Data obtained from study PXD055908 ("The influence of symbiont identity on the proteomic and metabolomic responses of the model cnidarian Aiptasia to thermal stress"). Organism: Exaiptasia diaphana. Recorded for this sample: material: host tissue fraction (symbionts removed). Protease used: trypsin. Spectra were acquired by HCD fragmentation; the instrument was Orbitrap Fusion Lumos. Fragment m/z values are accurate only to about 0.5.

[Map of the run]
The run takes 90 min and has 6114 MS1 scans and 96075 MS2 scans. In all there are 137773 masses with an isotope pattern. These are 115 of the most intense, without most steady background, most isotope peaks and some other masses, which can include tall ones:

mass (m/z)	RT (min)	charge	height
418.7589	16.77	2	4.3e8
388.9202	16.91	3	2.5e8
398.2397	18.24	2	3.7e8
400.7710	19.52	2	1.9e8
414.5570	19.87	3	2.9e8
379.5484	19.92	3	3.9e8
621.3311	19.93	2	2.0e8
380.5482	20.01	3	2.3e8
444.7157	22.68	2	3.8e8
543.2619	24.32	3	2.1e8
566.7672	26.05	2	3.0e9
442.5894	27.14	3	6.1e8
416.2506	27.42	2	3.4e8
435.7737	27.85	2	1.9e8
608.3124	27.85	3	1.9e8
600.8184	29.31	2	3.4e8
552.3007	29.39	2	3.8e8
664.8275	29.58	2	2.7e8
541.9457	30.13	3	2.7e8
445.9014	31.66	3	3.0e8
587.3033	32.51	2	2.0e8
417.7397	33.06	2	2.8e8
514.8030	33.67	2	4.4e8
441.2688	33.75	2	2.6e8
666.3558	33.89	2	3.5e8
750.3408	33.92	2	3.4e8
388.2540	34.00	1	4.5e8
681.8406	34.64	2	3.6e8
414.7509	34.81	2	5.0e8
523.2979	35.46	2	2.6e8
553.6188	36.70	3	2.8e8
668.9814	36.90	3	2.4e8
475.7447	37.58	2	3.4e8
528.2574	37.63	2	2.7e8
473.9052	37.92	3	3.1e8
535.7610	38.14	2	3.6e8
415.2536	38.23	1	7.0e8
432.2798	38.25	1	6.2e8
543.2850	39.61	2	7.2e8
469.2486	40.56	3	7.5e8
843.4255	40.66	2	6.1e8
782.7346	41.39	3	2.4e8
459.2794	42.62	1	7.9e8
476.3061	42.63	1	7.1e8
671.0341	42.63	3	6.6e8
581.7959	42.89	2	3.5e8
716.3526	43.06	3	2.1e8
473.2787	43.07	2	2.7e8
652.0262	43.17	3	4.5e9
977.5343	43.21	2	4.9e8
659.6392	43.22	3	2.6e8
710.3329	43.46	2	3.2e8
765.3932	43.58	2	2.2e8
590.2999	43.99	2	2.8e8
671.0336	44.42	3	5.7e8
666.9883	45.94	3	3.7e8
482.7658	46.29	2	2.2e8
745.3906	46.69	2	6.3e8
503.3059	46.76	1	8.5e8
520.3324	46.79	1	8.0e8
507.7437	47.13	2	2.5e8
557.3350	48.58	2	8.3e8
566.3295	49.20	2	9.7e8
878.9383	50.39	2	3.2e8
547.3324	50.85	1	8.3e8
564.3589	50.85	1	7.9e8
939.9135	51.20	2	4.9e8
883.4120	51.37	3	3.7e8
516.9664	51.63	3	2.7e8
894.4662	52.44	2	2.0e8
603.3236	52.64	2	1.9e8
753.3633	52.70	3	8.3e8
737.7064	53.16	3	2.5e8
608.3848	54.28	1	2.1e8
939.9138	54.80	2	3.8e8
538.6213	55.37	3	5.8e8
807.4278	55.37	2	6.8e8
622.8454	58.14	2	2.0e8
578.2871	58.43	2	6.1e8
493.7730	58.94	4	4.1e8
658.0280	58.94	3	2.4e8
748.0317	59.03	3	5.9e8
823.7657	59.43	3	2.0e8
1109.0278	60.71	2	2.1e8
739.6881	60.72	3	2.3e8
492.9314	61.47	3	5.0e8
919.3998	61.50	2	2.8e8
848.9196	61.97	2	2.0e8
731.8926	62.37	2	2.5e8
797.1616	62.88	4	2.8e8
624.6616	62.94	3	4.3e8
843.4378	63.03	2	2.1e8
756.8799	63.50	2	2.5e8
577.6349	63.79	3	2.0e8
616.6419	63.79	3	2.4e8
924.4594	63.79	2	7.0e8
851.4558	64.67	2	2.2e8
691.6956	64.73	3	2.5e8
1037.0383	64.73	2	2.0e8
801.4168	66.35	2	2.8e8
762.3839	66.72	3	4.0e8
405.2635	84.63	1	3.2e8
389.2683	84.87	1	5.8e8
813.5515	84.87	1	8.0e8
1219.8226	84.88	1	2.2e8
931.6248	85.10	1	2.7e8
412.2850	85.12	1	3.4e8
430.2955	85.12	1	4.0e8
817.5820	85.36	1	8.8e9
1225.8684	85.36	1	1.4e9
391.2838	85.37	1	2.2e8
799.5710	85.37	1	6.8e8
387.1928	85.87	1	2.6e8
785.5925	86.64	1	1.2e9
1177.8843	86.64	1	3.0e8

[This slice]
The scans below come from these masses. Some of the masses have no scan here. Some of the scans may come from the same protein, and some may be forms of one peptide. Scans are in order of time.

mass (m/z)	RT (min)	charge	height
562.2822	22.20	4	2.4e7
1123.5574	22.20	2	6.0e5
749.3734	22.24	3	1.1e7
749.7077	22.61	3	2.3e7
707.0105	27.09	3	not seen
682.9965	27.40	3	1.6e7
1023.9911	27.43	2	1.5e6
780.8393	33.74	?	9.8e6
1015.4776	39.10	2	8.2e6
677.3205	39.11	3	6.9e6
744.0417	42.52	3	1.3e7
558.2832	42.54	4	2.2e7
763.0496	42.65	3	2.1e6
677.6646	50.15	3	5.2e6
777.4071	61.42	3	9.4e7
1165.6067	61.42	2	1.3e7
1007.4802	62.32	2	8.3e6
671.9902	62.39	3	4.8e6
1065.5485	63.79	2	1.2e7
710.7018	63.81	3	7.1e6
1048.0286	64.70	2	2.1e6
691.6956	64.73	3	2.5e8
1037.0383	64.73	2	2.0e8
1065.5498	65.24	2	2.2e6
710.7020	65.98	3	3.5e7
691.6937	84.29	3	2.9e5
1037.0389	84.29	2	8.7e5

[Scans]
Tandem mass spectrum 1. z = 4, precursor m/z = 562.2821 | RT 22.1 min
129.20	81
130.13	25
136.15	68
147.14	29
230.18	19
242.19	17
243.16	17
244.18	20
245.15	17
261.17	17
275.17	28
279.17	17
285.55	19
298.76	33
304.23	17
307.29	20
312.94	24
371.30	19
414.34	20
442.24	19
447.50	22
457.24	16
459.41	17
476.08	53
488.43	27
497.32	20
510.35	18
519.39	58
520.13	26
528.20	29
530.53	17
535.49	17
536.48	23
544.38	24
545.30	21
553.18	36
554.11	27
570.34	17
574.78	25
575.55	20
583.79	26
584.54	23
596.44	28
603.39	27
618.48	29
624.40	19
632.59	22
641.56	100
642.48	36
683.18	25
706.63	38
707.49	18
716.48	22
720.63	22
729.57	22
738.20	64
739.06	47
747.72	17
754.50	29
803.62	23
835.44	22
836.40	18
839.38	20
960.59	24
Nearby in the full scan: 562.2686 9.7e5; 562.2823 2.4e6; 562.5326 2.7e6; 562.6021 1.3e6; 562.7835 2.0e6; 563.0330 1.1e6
Interpreted peaks: 147.14 -> y1 +K, 275.17 -> y2 +K, 488.43 -> y4 +NV, 603.39 -> y5 +D, 716.48 -> y6 +L, 960.59 -> y8 +DE, 618.48 -> y10²⁺ +M[+15.9949]Q, 803.62 -> y13²⁺ +LQE, 442.24 -> b4, 570.34 -> b5 +Q, 754.50 -> b7 +AL, 129.20 -> y1-H2O, 624.40 -> b6-NH3, 497.32 -> b9-H2O²⁺, 683.18 -> y11²⁺ or y17³⁺
Candidate: AKQNQALQEM[+15.9949]QDELDNVKK
Confidence: 99%

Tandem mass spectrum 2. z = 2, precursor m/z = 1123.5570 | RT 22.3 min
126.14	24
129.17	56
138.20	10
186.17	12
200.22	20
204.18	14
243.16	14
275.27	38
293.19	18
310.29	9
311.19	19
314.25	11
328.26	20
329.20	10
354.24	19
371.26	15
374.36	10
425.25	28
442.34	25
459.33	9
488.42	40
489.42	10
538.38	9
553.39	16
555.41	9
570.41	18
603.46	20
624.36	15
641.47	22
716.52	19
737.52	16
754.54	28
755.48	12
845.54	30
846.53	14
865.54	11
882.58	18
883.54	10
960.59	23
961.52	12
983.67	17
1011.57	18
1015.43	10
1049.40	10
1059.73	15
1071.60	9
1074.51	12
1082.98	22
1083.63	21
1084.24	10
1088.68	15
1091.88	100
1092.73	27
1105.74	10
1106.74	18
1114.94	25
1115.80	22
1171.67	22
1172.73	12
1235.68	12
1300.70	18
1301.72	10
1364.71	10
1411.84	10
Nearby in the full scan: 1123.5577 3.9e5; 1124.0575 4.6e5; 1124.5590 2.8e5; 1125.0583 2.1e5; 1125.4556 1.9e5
Same neutral mass as scan 1, at another charge and at about the same time. Recurring here: that scan's b4, b5, b7, y2, y4, y5, y6 and y8.
Interpreted peaks: 275.27 -> y2 +KK, 374.36 -> y3 +V, 488.42 -> y4 +N, 603.46 -> y5 +D, 716.52 -> y6 +L, 845.54 -> y7 +E, 960.59 -> y8 +D, 1088.68 -> y9 +Q, 1235.68 -> y10 +M[+15.9949], 1364.71 -> y11 +E, 200.22 -> b2 +AK, 328.26 -> b3 +Q, 442.34 -> b4 +N, 570.41 -> b5 +Q, 641.47 -> b6 +A, 754.54 -> b7 +L, 882.58 -> b8 +Q, 1011.57 -> b9 +E, 129.17 -> y1-H2O, 1071.60 -> y9-NH3, 310.29 -> b3-H2O, 311.19 -> b3-NH3, 425.25 -> b4-NH3, 553.39 -> b5-NH3, 624.36 -> b6-NH3, 737.52 -> b7-NH3, 865.54 -> b8-NH3, 489.42 -> y4 iso1, 755.48 -> b7 iso1, 846.53 -> y7 iso1, 883.54 -> b8 iso1, 961.52 -> y8 iso1
Candidate: AKQNQALQEM[+15.9949]QDELDNVKK
Confidence: 99%

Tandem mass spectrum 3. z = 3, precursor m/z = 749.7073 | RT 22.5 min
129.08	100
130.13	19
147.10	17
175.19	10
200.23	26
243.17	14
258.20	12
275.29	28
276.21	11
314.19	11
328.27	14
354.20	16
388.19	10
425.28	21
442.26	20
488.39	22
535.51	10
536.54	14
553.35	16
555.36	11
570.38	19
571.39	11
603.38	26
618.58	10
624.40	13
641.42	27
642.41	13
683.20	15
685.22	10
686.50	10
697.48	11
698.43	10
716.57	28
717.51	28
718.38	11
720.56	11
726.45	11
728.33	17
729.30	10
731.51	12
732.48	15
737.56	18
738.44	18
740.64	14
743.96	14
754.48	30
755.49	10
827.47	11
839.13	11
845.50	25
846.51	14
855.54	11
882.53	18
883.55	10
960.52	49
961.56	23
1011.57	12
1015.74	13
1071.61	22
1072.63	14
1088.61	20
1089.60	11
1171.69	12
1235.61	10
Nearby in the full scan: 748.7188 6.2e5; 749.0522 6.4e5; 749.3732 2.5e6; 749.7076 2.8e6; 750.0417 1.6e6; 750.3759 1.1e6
Interpreted peaks: 147.10 -> y1 +K, 275.29 -> y2 +K, 488.39 -> y4 +NV, 603.38 -> y5 +D, 716.57 -> y6 +L, 845.50 -> y7 +E, 960.52 -> y8 +D, 1088.61 -> y9 +Q, 1235.61 -> y10 +M[+15.9949], 618.58 -> y10²⁺, 839.13 -> y14²⁺, 200.23 -> b2 +AK, 328.27 -> b3 +Q, 442.26 -> b4 +N, 570.38 -> b5 +Q, 641.42 -> b6 +A, 754.48 -> b7 +L, 882.53 -> b8 +Q, 1011.57 -> b9 +E, 129.08 -> y1-H2O, 258.20 -> y2-NH3, 827.47 -> y7-H2O, 1071.61 -> y9-NH3, 425.28 -> b4-NH3, 553.35 -> b5-NH3, 624.40 -> b6-NH3, 726.45 -> a7, 683.20 -> y11²⁺ or y17³⁺, 642.41 -> b6 iso1, 755.49 -> b7 iso1, 846.51 -> y7 iso1, 883.55 -> b8 iso1, 961.56 -> y8 iso1, 1072.63 -> y9-NH3 iso1, 1089.60 -> y9 iso1
Candidate: AKQNQALQEM[+15.9949]QDELDNVKK via the M+1 peak
Confidence: 99%

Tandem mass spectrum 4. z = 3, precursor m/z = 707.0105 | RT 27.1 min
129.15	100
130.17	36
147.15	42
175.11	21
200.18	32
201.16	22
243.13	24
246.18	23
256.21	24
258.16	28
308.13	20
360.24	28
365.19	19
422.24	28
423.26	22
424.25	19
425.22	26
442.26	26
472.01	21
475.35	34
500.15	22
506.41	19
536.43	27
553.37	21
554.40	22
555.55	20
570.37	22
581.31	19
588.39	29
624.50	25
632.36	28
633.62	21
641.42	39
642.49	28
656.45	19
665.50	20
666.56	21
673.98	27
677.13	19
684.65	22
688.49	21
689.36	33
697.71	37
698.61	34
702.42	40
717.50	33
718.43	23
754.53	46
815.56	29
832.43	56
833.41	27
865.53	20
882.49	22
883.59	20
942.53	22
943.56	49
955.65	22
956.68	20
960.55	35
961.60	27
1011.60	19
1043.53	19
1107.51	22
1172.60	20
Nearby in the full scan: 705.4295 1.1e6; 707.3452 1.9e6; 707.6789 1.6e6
Interpreted peaks: 147.15 -> y1 +K, 246.18 -> y2 +V, 360.24 -> y3 +N, 475.35 -> y4 +D, 588.39 -> y5 +L, 717.50 -> y6 +E, 832.43 -> y7 +D, 960.55 -> y8 +Q, 1107.51 -> y9 +M[+15.9949], 554.40 -> y9²⁺, 200.18 -> b2 +AK, 442.26 -> b4 +QN, 570.37 -> b5 +Q, 641.42 -> b6 +A, 754.53 -> b7 +L, 882.49 -> b8 +Q, 1011.60 -> b9 +E, 506.41 -> b9²⁺, 129.15 -> y1-H2O, 942.53 -> y8-H2O, 673.98 -> y11-H2O²⁺, 553.37 -> b5-NH3, 865.53 -> b8-NH3, 833.41 -> y7 iso1, 961.60 -> y8 iso1
Candidate: AKQNQALQEM[+15.9949]QDELDNVK via the M+1 peak
Confidence: 99%

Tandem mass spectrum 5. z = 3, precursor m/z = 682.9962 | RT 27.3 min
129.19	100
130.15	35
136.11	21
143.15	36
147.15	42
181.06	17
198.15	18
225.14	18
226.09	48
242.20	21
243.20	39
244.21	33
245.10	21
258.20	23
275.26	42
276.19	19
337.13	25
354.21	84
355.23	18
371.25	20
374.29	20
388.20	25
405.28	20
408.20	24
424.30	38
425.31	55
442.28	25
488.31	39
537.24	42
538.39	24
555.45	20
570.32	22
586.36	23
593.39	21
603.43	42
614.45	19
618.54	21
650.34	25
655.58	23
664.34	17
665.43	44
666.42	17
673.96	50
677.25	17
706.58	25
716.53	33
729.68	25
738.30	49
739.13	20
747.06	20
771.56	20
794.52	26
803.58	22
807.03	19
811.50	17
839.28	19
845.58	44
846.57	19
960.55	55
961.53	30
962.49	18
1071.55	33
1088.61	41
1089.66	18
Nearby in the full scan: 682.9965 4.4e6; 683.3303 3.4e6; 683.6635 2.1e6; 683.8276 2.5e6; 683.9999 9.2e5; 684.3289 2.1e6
Relative to scan 1, the neutral mass is about 199.13 Da lighter. Shared peaks include that scan's y1, y2, y4, y5, y6, y8, y10²⁺ and y13²⁺. Shifted by that mass: scan 1's b4 to 243.20 (b2 here), b5 to 371.25 (b3 here), b7 to 555.45 (b5 here).
Interpreted peaks: 147.15 -> y1 +K, 275.26 -> y2 +K, 374.29 -> y3 +V, 488.31 -> y4 +N, 603.43 -> y5 +D, 716.53 -> y6 +L, 845.58 -> y7 +E, 960.55 -> y8 +D, 1088.61 -> y9 +Q, 618.54 -> y10²⁺ +M[+15.9949], 747.06 -> y12²⁺ +QE, 803.58 -> y13²⁺ +L, 839.28 -> y14²⁺ +A, 243.20 -> b2 +QN, 371.25 -> b3 +Q, 442.28 -> b4 +A, 555.45 -> b5 +L, 129.19 -> y1-H2O, 258.20 -> y2-NH3, 586.36 -> y5-NH3, 225.14 -> b2-H2O, 226.09 -> b2-NH3, 354.21 -> b3-NH3, 665.43 -> b6-H2O, 771.56 -> b13-H2O²⁺, 794.52 -> b7-H2O or y13-H2O²⁺, 677.25 -> precursor-H2O³⁺, 355.23 -> b3-NH3 iso1, 846.57 -> y7 iso1, 961.53 -> y8 iso1, 1089.66 -> y9 iso1
Candidate: QNQALQEM[+15.9949]QDELDNVKK
Confidence: 99%

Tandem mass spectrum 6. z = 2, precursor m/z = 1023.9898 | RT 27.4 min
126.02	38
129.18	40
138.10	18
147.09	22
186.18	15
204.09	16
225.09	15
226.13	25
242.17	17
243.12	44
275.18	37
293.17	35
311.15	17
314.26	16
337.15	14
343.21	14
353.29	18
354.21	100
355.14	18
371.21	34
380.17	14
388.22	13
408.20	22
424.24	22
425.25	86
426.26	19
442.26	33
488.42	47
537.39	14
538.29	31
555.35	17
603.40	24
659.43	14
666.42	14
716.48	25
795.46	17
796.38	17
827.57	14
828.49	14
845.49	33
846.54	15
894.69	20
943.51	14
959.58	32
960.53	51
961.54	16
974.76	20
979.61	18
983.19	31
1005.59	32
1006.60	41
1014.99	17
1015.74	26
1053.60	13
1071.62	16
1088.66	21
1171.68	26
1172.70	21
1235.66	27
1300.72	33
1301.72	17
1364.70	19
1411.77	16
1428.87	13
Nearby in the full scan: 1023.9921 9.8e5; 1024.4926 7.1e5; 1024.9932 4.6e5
Same neutral mass as scan 5, in a different charge state and at about the same time. Recurring here: scan 5's y1, y2, y4, y5, y6, y7, y8 and y9.
Interpreted peaks: 147.09 -> y1 +K, 275.18 -> y2 +K, 488.42 -> y4 +NV, 603.40 -> y5 +D, 716.48 -> y6 +L, 845.49 -> y7 +E, 960.53 -> y8 +D, 1088.66 -> y9 +Q, 1235.66 -> y10 +M[+15.9949], 1364.70 -> y11 +E, 243.12 -> b2 +QN, 371.21 -> b3 +Q, 442.26 -> b4 +A, 555.35 -> b5 +L, 959.58 -> b8 +QEM[+15.9949], 129.18 -> y1-H2O, 827.57 -> y7-H2O, 828.49 -> y7-NH3, 943.51 -> y8-NH3, 1071.62 -> y9-NH3, 225.09 -> b2-H2O, 226.13 -> b2-NH3, 353.29 -> b3-H2O, 354.21 -> b3-NH3, 424.24 -> b4-H2O, 425.25 -> b4-NH3, 537.39 -> b5-H2O, 538.29 -> b5-NH3, 666.42 -> b6-NH3, 795.46 -> b7-NH3, 343.21 -> a3, 1014.99 -> precursor-H2O²⁺, 355.14 -> b3-NH3 iso1, 426.26 -> b4-NH3 iso1, 846.54 -> y7 iso1, 961.54 -> y8 iso1
Candidate: QNQALQEM[+15.9949]QDELDNVKK
Confidence: 99%

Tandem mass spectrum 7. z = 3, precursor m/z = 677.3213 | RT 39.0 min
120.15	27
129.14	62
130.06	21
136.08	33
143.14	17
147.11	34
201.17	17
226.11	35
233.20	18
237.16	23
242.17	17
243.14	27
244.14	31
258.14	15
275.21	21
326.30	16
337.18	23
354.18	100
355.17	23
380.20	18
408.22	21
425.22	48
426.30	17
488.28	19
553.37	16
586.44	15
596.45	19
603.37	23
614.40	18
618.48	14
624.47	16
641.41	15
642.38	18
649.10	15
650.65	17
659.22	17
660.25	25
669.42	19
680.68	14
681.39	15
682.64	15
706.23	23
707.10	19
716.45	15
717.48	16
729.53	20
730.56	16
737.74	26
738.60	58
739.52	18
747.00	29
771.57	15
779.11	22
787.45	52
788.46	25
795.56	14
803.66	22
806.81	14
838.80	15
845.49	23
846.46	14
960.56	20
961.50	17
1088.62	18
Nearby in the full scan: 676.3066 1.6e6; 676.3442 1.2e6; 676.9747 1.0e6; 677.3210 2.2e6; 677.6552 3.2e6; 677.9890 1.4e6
Compared with scan 6, this peptide measures about 17.02 Da lighter. The peaks in common include scan 6's y1, y2, y4, y5, y6, y7, y8 and y9. Moved by the same mass: scan 6's b2 to 226.11, b3 to 354.18, b4 to 425.22.
Interpreted peaks: 147.11 -> y1 +K, 275.21 -> y2 +K, 488.28 -> y4 +NV, 603.37 -> y5 +D, 716.45 -> y6 +L, 845.49 -> y7 +E, 960.56 -> y8 +D, 1088.62 -> y9 +Q, 618.48 -> y10²⁺ +M[+15.9949], 747.00 -> y12²⁺ +QE, 803.66 -> y13²⁺ +L, 226.11 -> b2 +[-17.0265]-QN, 354.18 -> b3 +Q, 425.22 -> b4 +A, 129.14 -> y1-H2O, 337.18 -> b3-NH3, 408.22 -> b4-NH3, 355.17 -> b3 iso1, 426.30 -> b4 iso1, 846.46 -> y7 iso1
Candidate: [-17.0265]-QNQALQEM[+15.9949]QDELDNVKK
Confidence: 99%

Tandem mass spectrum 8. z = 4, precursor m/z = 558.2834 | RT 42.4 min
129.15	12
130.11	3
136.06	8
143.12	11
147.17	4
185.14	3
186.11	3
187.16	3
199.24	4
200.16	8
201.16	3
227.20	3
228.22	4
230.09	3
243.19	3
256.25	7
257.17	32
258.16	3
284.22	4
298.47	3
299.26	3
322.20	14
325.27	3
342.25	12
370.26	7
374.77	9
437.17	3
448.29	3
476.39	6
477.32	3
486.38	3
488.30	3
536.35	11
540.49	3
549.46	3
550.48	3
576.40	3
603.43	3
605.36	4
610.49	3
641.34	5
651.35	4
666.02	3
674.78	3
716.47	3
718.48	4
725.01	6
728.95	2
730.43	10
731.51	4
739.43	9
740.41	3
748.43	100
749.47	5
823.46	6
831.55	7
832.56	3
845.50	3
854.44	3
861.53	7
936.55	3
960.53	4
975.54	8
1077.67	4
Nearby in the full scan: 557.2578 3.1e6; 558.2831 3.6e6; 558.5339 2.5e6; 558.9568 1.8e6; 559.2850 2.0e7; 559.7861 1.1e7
Against scan 1, the neutral mass is about 15.99 Da lighter. The peaks in common include that scan's y1, y4, y5, y6 and y8. Moved by the same mass, divided by the ion's charge: that scan's y10²⁺ to 610.49.
Interpreted peaks: 147.17 -> y1 +K, 488.30 -> y4 +NVK, 603.43 -> y5 +D, 716.47 -> y6 +L, 845.50 -> y7 +E, 960.53 -> y8 +D, 610.49 -> y10²⁺ +MQ, 200.16 -> b2 +AK, 641.34 -> b6, 129.15 -> y1-H2O, 257.17 -> y2-H2O
Candidate: AKQNQALQEMQDELDNVKK
Confidence: 99%

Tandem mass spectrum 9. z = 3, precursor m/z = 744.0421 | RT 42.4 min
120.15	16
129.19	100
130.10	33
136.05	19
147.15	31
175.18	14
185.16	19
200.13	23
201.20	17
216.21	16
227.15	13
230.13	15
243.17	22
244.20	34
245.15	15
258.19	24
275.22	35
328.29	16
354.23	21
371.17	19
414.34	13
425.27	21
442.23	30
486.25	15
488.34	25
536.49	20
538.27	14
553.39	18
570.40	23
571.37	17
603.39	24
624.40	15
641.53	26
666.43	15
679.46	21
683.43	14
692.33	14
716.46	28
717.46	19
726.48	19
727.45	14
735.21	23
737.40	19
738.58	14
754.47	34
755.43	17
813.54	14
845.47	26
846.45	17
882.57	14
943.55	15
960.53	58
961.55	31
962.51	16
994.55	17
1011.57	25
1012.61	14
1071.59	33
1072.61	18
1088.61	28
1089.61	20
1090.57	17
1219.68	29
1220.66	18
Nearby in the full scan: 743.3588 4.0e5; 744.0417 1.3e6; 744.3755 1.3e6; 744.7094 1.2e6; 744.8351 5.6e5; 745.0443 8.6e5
The same neutral mass as scan 8, at another charge and at about the same time. The peaks in common include scan 8's b2, y1, y4, y5, y6, y7 and y8.
Interpreted peaks: 147.15 -> y1 +K, 275.22 -> y2 +K, 488.34 -> y4 +NV, 603.39 -> y5 +D, 716.46 -> y6 +L, 845.47 -> y7 +E, 960.53 -> y8 +D, 1088.61 -> y9 +Q, 1219.68 -> y10 +M, 200.13 -> b2 +AK, 328.29 -> b3 +Q, 442.23 -> b4 +N, 570.40 -> b5 +Q, 754.47 -> b7 +AL, 882.57 -> b8 +Q, 1011.57 -> b9 +E, 129.19 -> y1-H2O, 258.19 -> y2-NH3, 425.27 -> b4-NH3, 737.40 -> b7-NH3, 726.48 -> a7, 755.43 -> b7 iso1, 846.45 -> y7 iso1, 961.55 -> y8 iso1, 1012.61 -> b9 iso1, 1089.61 -> y9 iso1, 1220.66 -> y10 iso1
Candidate: AKQNQALQEMQDELDNVKK
Confidence: 99%

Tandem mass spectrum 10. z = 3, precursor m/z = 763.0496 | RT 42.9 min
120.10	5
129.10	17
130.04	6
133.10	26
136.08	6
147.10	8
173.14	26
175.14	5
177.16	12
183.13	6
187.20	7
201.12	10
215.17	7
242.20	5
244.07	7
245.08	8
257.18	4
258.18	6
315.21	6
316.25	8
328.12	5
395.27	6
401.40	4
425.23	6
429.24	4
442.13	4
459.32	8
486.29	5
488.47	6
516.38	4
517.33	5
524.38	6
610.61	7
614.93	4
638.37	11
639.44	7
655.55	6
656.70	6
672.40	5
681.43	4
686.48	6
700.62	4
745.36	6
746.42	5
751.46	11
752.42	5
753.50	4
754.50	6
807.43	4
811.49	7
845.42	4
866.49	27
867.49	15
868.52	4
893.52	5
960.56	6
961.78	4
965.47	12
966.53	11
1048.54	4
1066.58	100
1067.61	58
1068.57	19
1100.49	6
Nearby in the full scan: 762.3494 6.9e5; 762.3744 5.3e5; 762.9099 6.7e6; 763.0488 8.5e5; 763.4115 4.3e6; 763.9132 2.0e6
Interpreted peaks: nothing assigned
Candidate: unidentified

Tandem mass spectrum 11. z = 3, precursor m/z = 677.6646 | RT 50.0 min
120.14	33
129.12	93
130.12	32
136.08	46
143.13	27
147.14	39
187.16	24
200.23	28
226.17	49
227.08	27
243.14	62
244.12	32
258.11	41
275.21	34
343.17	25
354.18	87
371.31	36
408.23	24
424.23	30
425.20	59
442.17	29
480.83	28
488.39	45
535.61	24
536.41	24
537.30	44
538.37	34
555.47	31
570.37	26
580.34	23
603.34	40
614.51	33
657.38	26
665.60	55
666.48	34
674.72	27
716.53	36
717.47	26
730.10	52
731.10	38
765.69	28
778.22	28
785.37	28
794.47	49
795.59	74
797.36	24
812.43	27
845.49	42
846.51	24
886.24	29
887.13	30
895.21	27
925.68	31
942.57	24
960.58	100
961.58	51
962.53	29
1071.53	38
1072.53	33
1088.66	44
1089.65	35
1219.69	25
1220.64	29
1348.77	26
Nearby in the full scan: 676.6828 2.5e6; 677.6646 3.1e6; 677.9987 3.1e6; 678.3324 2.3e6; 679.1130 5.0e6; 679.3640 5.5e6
Against scan 6, the neutral mass is about 15.99 Da lighter. Shared peaks include scan 6's y1, y2, y4, y5, y6, y7, y8 and y9. Shifted by that mass: scan 6's y10 to 1219.69, y11 to 1348.77.
Interpreted peaks: 147.14 -> y1 +K, 275.21 -> y2 +K, 488.39 -> y4 +NV, 603.34 -> y5 +D, 716.53 -> y6 +L, 845.49 -> y7 +E, 960.58 -> y8 +D, 480.83 -> y8²⁺, 1088.66 -> y9 +Q, 1219.69 -> y10 +M, 1348.77 -> y11 +E, 674.72 -> y11²⁺, 795.59 -> y13²⁺ +LQ, 895.21 -> y15²⁺ +QA, 243.14 -> b2 +QN, 371.31 -> b3 +Q, 442.17 -> b4 +A, 555.47 -> b5 +L, 812.43 -> b7 +QE, 1071.53 -> b9 +MQ, 129.12 -> y1-H2O, 942.57 -> y8-H2O, 226.17 -> b2-NH3, 354.18 -> b3-NH3, 424.23 -> b4-H2O, 425.20 -> b4-NH3, 537.30 -> b5-H2O, 343.17 -> a3, 846.51 -> y7 iso1, 961.58 -> y8 iso1, 1089.65 -> y9 iso1
Candidate: QNQALQEMQDELDNVKK
Confidence: 99%

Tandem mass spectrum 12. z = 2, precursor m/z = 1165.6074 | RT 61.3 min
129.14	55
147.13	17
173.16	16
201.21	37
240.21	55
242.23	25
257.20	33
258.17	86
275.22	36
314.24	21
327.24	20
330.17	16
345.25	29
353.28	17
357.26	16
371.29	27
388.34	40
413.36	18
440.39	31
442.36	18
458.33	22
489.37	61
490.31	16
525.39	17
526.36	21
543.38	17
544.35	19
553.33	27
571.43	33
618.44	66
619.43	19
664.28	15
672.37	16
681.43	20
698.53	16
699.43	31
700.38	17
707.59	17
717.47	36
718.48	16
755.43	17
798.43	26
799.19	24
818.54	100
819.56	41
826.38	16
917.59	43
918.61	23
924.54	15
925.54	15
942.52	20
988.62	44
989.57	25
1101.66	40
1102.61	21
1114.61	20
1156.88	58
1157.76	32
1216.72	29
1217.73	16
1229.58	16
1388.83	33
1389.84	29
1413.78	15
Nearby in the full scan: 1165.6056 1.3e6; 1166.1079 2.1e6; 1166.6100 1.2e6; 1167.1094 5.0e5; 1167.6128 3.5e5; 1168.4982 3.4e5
Interpreted peaks: 147.13 -> y1 +K, 275.22 -> y2 +Q, 388.34 -> y3 +L, 489.37 -> y4 +T, 618.44 -> y5 +E, 717.47 -> y6 +V, 818.54 -> y7 +T, 917.59 -> y8 +V, 988.62 -> y9 +A, 1101.66 -> y10 +L, 1216.72 -> y11 +D, 1388.83 -> y13 +GD, 258.17 -> b2 +EK, 345.25 -> b3 +S, 458.33 -> b4 +L, 571.43 -> b5 +L, 699.43 -> b6 +Q, 942.52 -> b8 +NE, 1114.61 -> b10 +GD, 1229.58 -> b11 +D, 1413.78 -> b13 +LA, 707.59 -> b13²⁺, 129.14 -> y1-H2O, 257.20 -> y2-H2O, 371.29 -> y3-NH3, 240.21 -> b2-H2O, 327.24 -> b3-H2O, 440.39 -> b4-H2O, 553.33 -> b5-H2O, 681.43 -> b6-H2O, 924.54 -> b8-H2O, 925.54 -> b8-NH3, 543.38 -> a5, 1156.88 -> precursor-H2O²⁺, 490.31 -> y4 iso1, 619.43 -> y5 iso1, 700.38 -> b6 iso1, 718.48 -> y6 iso1, 819.56 -> y7 iso1, 918.61 -> y8 iso1, 989.57 -> y9 iso1, 1102.61 -> y10 iso1, 1217.73 -> y11 iso1, 1389.84 -> y13 iso1
Candidate: EKSLLQNEGDDLAVTVETLQK
Confidence: 99%

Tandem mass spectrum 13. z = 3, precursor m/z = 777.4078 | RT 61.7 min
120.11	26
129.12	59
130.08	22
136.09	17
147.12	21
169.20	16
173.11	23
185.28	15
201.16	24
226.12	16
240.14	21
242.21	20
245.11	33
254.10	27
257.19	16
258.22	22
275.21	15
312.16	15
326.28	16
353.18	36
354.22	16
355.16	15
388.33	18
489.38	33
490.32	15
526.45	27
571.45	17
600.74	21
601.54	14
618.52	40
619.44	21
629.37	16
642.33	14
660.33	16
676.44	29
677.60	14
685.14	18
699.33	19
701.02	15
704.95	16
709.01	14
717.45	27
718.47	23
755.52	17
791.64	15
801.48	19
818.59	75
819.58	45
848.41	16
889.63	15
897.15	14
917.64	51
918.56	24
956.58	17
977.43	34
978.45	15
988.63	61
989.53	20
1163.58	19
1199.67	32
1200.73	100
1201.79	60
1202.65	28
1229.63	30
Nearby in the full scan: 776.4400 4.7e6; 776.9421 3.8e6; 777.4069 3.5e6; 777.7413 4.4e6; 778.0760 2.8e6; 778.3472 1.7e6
The same neutral mass as scan 12, at another charge and at about the same time. Recurring here: that scan's y2, y3, y4, y5, y6, y7, y8 and y9.
Interpreted peaks: 147.12 -> y1 +K, 275.21 -> y2 +Q, 388.33 -> y3 +L, 489.38 -> y4 +T, 618.52 -> y5 +E, 717.45 -> y6 +V, 818.59 -> y7 +T, 917.64 -> y8 +V, 988.63 -> y9 +A, 258.22 -> b2 +EK, 173.11 -> b3²⁺ +S, 571.45 -> b5 +LL, 1229.63 -> b11, 129.12 -> y1-H2O, 257.19 -> y2-H2O, 801.48 -> y7-NH3, 490.32 -> y4 iso1, 619.44 -> y5 iso1, 819.58 -> y7 iso1, 918.56 -> y8 iso1, 989.53 -> y9 iso1
Candidate: EKSLLQNEGDDLAVTVETLQK
Confidence: 99%

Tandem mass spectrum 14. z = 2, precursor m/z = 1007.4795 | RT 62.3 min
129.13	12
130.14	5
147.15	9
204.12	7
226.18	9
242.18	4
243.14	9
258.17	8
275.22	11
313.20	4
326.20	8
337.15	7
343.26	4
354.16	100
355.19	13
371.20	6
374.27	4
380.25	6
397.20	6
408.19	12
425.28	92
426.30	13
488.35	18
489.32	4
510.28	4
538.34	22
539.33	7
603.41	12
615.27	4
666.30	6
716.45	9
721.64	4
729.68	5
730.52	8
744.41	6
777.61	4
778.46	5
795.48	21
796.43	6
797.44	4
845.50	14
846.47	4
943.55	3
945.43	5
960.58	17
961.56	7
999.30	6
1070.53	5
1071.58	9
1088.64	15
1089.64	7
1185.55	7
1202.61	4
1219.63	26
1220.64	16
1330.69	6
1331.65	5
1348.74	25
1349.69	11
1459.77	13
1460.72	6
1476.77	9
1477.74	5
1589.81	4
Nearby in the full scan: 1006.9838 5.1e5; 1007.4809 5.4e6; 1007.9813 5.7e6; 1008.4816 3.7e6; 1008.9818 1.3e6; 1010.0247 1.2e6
Compared with scan 7, this peptide measures about 16.00 Da lighter. The peaks in common include scan 7's y1, y2, y4, y5, y6, y7, y8 and y9.
Interpreted peaks: 147.15 -> y1 +K, 275.22 -> y2 +K, 374.27 -> y3 +V, 488.35 -> y4 +N, 603.41 -> y5 +D, 716.45 -> y6 +L, 845.50 -> y7 +E, 960.58 -> y8 +D, 1088.64 -> y9 +Q, 1219.63 -> y10 +M, 1348.74 -> y11 +E, 1476.77 -> y12 +Q, 1589.81 -> y13 +L, 226.18 -> b2 +[-17.0265]-QN, 354.16 -> b3 +Q, 425.28 -> b4 +A, 538.34 -> b5 +L, 666.30 -> b6 +Q, 129.13 -> y1-H2O, 258.17 -> y2-NH3, 943.55 -> y8-NH3, 1070.53 -> y9-H2O, 1071.58 -> y9-NH3, 1202.61 -> y10-NH3, 1330.69 -> y11-H2O, 1459.77 -> y12-NH3, 337.15 -> b3-NH3, 408.19 -> b4-NH3, 778.46 -> b7-NH3, 326.20 -> a3, 397.20 -> a4, 510.28 -> a5, 795.48 -> b7 or y13²⁺, 355.19 -> b3 iso1, 426.30 -> b4 iso1, 489.32 -> y4 iso1, 539.33 -> b5 iso1, 846.47 -> y7 iso1, 961.56 -> y8 iso1, 1089.64 -> y9 iso1, 1220.64 -> y10 iso1, 1349.69 -> y11 iso1, 1460.72 -> y12-NH3 iso1, 1477.74 -> y12 iso1
Candidate: [-17.0265]-QNQALQEMQDELDNVKK
Confidence: 99%

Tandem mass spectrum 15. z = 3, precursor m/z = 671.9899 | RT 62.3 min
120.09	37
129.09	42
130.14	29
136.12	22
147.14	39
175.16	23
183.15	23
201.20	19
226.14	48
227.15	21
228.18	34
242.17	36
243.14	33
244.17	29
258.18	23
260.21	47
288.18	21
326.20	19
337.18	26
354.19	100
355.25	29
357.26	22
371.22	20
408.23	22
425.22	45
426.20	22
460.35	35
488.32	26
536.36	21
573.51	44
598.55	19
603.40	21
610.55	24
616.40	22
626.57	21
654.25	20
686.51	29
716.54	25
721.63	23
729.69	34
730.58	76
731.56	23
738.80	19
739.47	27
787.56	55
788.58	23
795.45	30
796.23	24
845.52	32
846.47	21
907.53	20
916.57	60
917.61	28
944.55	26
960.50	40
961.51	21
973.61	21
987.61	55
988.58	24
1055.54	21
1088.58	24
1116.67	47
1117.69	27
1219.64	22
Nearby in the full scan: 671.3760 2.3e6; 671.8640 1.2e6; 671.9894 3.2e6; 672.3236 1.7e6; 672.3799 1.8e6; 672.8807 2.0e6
Same neutral mass as scan 14, in a different charge state and at about the same time. Shared peaks include that scan's y1, y4, y5, y6, y7, y8, y9 and y10.
Interpreted peaks: 147.14 -> y1 +K, 488.32 -> y4 +NVK, 603.40 -> y5 +D, 716.54 -> y6 +L, 845.52 -> y7 +E, 960.50 -> y8 +D, 1088.58 -> y9 +Q, 1219.64 -> y10 +M, 610.55 -> y10²⁺, 738.80 -> y12²⁺ +QE, 226.14 -> b2 +[-17.0265]-QN, 354.19 -> b3 +Q, 425.22 -> b4 +A, 129.09 -> y1-H2O, 258.18 -> y2-NH3, 357.26 -> y3-NH3, 337.18 -> b3-NH3, 408.23 -> b4-NH3, 326.20 -> a3, 795.45 -> b7 or y13²⁺, 355.25 -> b3 iso1, 846.47 -> y7 iso1, 961.51 -> y8 iso1
Candidate: [-17.0265]-QNQALQEMQDELDNVKK
Confidence: 99%

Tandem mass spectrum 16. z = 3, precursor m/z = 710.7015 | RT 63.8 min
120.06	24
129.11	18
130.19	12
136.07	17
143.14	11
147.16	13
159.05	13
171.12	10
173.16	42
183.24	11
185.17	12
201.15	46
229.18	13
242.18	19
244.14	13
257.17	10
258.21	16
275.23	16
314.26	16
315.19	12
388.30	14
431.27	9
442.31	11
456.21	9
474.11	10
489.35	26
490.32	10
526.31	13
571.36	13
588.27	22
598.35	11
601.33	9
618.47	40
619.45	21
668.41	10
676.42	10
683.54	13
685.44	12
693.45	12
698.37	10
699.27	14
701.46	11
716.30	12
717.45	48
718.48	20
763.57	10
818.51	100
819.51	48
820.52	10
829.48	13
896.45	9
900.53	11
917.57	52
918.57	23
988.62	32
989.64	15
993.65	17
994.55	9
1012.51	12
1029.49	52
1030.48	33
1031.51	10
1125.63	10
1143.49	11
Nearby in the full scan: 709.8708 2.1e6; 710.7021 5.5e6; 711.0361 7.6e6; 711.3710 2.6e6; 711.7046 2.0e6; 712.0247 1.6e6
Interpreted peaks: nothing assigned
Candidate: not identified

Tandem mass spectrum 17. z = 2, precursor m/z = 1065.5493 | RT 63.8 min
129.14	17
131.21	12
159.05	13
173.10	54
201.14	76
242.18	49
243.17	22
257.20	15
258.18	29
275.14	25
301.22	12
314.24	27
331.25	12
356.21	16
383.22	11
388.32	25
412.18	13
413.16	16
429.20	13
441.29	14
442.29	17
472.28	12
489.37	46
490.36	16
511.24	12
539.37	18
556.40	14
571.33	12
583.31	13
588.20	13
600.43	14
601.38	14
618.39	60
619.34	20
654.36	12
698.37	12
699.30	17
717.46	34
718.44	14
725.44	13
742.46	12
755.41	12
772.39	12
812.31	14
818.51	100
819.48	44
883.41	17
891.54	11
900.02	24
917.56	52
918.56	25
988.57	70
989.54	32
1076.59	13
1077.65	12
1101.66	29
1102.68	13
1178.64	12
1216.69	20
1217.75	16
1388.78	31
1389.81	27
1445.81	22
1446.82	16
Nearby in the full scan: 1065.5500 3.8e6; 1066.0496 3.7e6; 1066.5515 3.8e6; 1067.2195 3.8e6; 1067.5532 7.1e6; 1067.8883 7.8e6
Interpreted peaks: 275.14 -> y2 +QK, 388.32 -> y3 +L, 489.37 -> y4 +T, 618.39 -> y5 +E, 717.46 -> y6 +V, 818.51 -> y7 +T, 917.56 -> y8 +V, 988.57 -> y9 +A, 1101.66 -> y10 +L, 1216.69 -> y11 +D, 1388.78 -> y13 +GD, 201.14 -> b2 +SL, 314.24 -> b3 +L, 442.29 -> b4 +Q, 556.40 -> b5 +N, 742.46 -> b6 +E[+57.0215], 129.14 -> y1-H2O, 257.20 -> y2-H2O, 258.18 -> y2-NH3, 472.28 -> y4-NH3, 601.38 -> y5-NH3, 539.37 -> b5-NH3, 725.44 -> b6-NH3, 173.10 -> a2, 490.36 -> y4 iso1, 619.34 -> y5 iso1, 718.44 -> y6 iso1, 819.48 -> y7 iso1, 918.56 -> y8 iso1, 989.54 -> y9 iso1, 1102.68 -> y10 iso1, 1217.75 -> y11 iso1, 1389.81 -> y13 iso1
Candidate: SLLQNE[+57.0215]GDDLAVTVETLQK
Confidence: 45%
Not ruled out: SLLQNEGD[+57.0215]DLAVTVETLQK - 25%; SLLQNEGDD[+57.0215]LAVTVETLQK - 5%
These differ only in where the modification sits.

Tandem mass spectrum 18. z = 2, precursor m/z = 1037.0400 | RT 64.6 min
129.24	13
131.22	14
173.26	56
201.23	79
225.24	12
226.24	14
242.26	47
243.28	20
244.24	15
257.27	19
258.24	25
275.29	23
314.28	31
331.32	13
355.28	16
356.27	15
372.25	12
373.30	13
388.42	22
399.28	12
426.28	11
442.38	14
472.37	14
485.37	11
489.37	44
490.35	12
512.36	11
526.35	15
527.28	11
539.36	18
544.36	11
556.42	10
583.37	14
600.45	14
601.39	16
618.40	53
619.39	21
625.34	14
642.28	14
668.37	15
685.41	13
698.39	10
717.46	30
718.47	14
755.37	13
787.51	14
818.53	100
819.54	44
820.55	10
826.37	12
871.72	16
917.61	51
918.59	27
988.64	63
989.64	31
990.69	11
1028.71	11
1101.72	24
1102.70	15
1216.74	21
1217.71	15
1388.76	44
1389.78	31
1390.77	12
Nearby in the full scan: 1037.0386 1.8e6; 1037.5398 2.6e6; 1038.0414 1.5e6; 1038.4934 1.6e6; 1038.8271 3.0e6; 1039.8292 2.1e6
Compared with scan 12, this peptide measures about 257.13 Da lighter. The peaks in common include scan 12's y5, y6, y7, y8, y9, y10, y11 and y13. Shifted by that mass: that scan's b4 to 201.23 (b2 here), b5 to 314.28 (b3 here), b6 to 442.38 (b4 here), b8 to 685.41 (b6 here).
Interpreted peaks: 275.29 -> y2 +QK, 388.42 -> y3 +L, 489.37 -> y4 +T, 618.40 -> y5 +E, 717.46 -> y6 +V, 818.53 -> y7 +T, 917.61 -> y8 +V, 988.64 -> y9 +A, 1101.72 -> y10 +L, 1216.74 -> y11 +D, 1388.76 -> y13 +GD, 201.23 -> b2 +SL, 314.28 -> b3 +L, 442.38 -> b4 +Q, 556.42 -> b5 +N, 685.41 -> b6 +E, 257.27 -> y2-H2O, 258.24 -> y2-NH3, 472.37 -> y4-NH3, 601.39 -> y5-NH3, 539.36 -> b5-NH3, 668.37 -> b6-NH3, 173.26 -> a2, 490.35 -> y4 iso1, 619.39 -> y5 iso1, 718.47 -> y6 iso1, 819.54 -> y7 iso1, 918.59 -> y8 iso1, 989.64 -> y9 iso1, 1102.70 -> y10 iso1, 1217.71 -> y11 iso1, 1389.78 -> y13 iso1
Candidate: SLLQNEGDDLAVTVETLQK
Confidence: 99%

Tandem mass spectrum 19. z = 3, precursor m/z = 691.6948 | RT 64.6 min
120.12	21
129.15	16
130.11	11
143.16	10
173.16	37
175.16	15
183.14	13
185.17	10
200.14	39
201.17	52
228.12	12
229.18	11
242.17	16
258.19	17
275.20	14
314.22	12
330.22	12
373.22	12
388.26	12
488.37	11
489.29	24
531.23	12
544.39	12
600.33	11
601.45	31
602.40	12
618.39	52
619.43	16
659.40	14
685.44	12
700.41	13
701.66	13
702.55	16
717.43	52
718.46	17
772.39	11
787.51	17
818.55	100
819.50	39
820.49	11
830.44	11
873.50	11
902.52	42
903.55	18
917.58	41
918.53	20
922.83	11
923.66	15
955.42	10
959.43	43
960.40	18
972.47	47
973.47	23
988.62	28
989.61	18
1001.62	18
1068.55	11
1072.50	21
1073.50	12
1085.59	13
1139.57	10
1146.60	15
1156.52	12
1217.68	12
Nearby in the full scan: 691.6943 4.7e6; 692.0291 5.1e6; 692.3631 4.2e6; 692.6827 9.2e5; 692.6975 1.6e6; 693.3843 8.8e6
Same neutral mass as scan 18, in a different charge state and at about the same time. Recurring here: scan 18's y2, y3, y4, y5, y6, y7, y8 and y9.
Interpreted peaks: 275.20 -> y2 +QK, 388.26 -> y3 +L, 489.29 -> y4 +T, 618.39 -> y5 +E, 717.43 -> y6 +V, 818.55 -> y7 +T, 917.58 -> y8 +V, 988.62 -> y9 +A, 201.17 -> b2 +SL, 314.22 -> b3 +L, 685.44 -> b6 +QNE, 972.47 -> b9 +GDD, 1085.59 -> b10 +L, 1156.52 -> b11 +A, 129.15 -> y1-H2O, 258.19 -> y2-NH3, 700.41 -> y6-NH3, 183.14 -> b2-H2O, 173.16 -> a2, 619.43 -> y5 iso1, 718.46 -> y6 iso1, 819.50 -> y7 iso1, 918.53 -> y8 iso1, 973.47 -> b9 iso1, 989.61 -> y9 iso1
Candidate: SLLQNEGDDLAVTVETLQK
Confidence: 99%

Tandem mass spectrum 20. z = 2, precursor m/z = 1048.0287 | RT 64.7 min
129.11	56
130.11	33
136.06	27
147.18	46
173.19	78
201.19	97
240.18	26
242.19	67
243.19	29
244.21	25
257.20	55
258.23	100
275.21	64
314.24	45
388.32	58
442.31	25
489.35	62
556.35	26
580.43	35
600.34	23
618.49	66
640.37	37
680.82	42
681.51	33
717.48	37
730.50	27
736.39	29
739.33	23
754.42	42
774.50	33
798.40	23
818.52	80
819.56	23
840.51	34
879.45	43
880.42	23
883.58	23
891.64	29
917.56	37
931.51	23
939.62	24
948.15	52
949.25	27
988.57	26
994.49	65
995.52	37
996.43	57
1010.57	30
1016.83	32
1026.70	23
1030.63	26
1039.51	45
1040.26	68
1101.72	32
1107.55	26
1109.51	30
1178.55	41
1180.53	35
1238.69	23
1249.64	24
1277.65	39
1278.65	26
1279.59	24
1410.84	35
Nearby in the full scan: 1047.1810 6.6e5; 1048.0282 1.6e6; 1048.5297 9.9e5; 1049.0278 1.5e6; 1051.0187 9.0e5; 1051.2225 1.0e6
Compared with scan 18, this peptide measures about 21.98 Da heavier. Shared peaks include that scan's y3, y4, y5, y6, y7, y8, y9 and y10. Shifted by that mass: scan 18's y13 to 1410.84.
Interpreted peaks: 147.18 -> y1 +K, 275.21 -> y2 +Q, 388.32 -> y3 +L, 489.35 -> y4 +T, 618.49 -> y5 +E, 717.48 -> y6 +V, 818.52 -> y7 +T, 917.56 -> y8 +V, 988.57 -> y9 +A, 1101.72 -> y10 +L, 1410.84 -> y13 +GD[+21.9819]D, 891.64 -> y16²⁺ +QNE, 948.15 -> y17²⁺ +L, 201.19 -> b2 +SL, 314.24 -> b3 +L, 442.31 -> b4 +Q, 556.35 -> b5 +N, 879.45 -> b8 +EGD[+21.9819], 994.49 -> b9 +D, 1107.55 -> b10 +L, 1178.55 -> b11 +A, 1277.65 -> b12 +V, 257.20 -> y2-H2O, 173.19 -> a2, 1249.64 -> a12, 819.56 -> y7 iso1, 880.42 -> b8 iso1, 995.52 -> b9 iso1, 1278.65 -> b12 iso1
Candidate: SLLQNEGDDLAVTVETLQK, carrying a sodium ion in place of a proton (+21.982 Da) at an undetermined site
Confidence: 90%

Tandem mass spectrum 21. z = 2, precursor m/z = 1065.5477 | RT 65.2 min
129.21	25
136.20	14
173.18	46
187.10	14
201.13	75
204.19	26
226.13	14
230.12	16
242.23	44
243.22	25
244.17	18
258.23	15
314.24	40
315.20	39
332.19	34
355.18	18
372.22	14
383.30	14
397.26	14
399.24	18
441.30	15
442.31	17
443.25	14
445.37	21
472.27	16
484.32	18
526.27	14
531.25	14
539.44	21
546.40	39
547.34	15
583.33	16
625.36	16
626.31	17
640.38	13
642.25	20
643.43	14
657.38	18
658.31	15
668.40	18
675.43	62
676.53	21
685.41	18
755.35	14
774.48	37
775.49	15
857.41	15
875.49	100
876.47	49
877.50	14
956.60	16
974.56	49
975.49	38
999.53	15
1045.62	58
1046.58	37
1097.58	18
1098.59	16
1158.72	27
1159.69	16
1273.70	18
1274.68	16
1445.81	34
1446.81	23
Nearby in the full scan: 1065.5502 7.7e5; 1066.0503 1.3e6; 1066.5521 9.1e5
Interpreted peaks: nothing assigned
Candidate: none found

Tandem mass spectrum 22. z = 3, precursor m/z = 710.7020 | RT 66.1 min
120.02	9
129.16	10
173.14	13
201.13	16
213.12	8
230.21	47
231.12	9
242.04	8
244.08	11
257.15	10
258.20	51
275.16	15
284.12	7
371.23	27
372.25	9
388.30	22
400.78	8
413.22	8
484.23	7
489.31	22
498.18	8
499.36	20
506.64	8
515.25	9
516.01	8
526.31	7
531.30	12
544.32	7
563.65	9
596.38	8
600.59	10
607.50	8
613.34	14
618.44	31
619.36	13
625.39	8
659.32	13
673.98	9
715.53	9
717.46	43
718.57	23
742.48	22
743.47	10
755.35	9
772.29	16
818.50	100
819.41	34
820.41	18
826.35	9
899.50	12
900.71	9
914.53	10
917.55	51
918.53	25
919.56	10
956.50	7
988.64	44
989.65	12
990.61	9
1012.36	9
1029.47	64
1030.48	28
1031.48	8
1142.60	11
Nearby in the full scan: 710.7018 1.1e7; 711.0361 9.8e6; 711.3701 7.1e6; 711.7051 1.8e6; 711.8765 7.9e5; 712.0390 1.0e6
Interpreted peaks: nothing assigned
Candidate: not identified

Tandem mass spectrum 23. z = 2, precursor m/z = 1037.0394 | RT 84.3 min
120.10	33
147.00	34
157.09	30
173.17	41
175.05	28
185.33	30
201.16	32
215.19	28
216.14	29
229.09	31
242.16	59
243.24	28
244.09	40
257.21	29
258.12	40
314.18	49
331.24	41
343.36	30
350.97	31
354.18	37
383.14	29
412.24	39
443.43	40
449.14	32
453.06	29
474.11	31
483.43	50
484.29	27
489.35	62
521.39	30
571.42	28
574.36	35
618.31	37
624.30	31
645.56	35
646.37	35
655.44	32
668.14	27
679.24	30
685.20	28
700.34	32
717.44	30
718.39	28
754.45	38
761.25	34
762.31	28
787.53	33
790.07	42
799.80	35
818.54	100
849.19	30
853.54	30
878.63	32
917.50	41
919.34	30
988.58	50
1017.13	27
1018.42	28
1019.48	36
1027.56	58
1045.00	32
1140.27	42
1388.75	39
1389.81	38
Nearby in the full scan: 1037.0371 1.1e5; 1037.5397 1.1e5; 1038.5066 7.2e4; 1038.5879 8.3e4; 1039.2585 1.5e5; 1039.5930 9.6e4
Same precursor as scan 18, but 20 min later. Shared peaks include scan 18's b3, y4, y5, y6, y7, y8, y9 and y13.
Interpreted peaks: 147.00 -> y1 +K, 489.35 -> y4 +TLQ, 618.31 -> y5 +E, 717.44 -> y6 +V, 818.54 -> y7 +T, 917.50 -> y8 +V, 988.58 -> y9 +A, 1388.75 -> y13, 201.16 -> b2 +SL, 314.18 -> b3 +L, 257.21 -> y2-H2O, 173.17 -> a2, 1389.81 -> y13 iso1
Candidate: SLLQNEGDDLAVTVETLQK
Confidence: 99%

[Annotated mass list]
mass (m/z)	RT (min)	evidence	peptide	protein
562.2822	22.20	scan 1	AKQNQALQEM[+15.9949]QDELDNVKK	Myosin heavy chain (A0A913XA98)
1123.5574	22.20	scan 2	AKQNQALQEM[+15.9949]QDELDNVKK	Myosin heavy chain (A0A913XA98)
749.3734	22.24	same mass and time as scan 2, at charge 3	AKQNQALQEM[+15.9949]QDELDNVKK	Myosin heavy chain (A0A913XA98)
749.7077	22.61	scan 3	AKQNQALQEM[+15.9949]QDELDNVKK via the M+1 peak	Myosin heavy chain (A0A913XA98)
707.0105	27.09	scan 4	AKQNQALQEM[+15.9949]QDELDNVK via the M+1 peak	Myosin heavy chain (A0A913XA98)
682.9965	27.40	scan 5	QNQALQEM[+15.9949]QDELDNVKK	Myosin heavy chain (A0A913XA98)
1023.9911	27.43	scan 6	QNQALQEM[+15.9949]QDELDNVKK	Myosin heavy chain (A0A913XA98)
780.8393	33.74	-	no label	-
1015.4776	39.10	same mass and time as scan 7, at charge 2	[-17.0265]-QNQALQEM[+15.9949]QDELDNVKK	Myosin heavy chain (A0A913XA98)
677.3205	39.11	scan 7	[-17.0265]-QNQALQEM[+15.9949]QDELDNVKK	Myosin heavy chain (A0A913XA98)
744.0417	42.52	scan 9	AKQNQALQEMQDELDNVKK	Myosin heavy chain (A0A913XA98)
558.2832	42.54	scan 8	AKQNQALQEMQDELDNVKK	Myosin heavy chain (A0A913XA98)
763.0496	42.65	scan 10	no label	-
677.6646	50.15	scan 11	QNQALQEMQDELDNVKK	Myosin heavy chain (A0A913XA98)
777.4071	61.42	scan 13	EKSLLQNEGDDLAVTVETLQK	Myosin heavy chain (A0A913XA98)
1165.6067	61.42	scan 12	EKSLLQNEGDDLAVTVETLQK	Myosin heavy chain (A0A913XA98)
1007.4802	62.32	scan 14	[-17.0265]-QNQALQEMQDELDNVKK	Myosin heavy chain (A0A913XA98)
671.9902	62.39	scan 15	[-17.0265]-QNQALQEMQDELDNVKK	Myosin heavy chain (A0A913XA98)
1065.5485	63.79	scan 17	SLLQNE[+57.0215]GDDLAVTVETLQK (only a guess)	Myosin heavy chain (A0A913XA98), if the peptide is right
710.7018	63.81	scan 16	no label	-
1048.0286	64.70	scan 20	SLLQNEGDDLAVTVETLQK with a sodium ion in place of a proton (+21.982 Da); the site is not settled	Myosin heavy chain (A0A913XA98)
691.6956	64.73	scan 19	SLLQNEGDDLAVTVETLQK	Myosin heavy chain (A0A913XA98)
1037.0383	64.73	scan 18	SLLQNEGDDLAVTVETLQK	Myosin heavy chain (A0A913XA98)
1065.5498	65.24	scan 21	no label	-
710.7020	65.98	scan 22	no label	-
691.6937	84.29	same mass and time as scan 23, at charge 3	SLLQNEGDDLAVTVETLQK	Myosin heavy chain (A0A913XA98)
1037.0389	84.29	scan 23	SLLQNEGDDLAVTVETLQK	Myosin heavy chain (A0A913XA98)

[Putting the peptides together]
- Scans 1, 2, 3, 4, 5, 6, 7, 8, 9, 11, 12, 13, 14, 15, 18, 19, 20 and 23: 5 peptides of Myosin heavy chain (A0A913XA98). These scans cover residues 1180-1198 and 1206-1226 of its 1944 residues. Scan 17 may belong here too.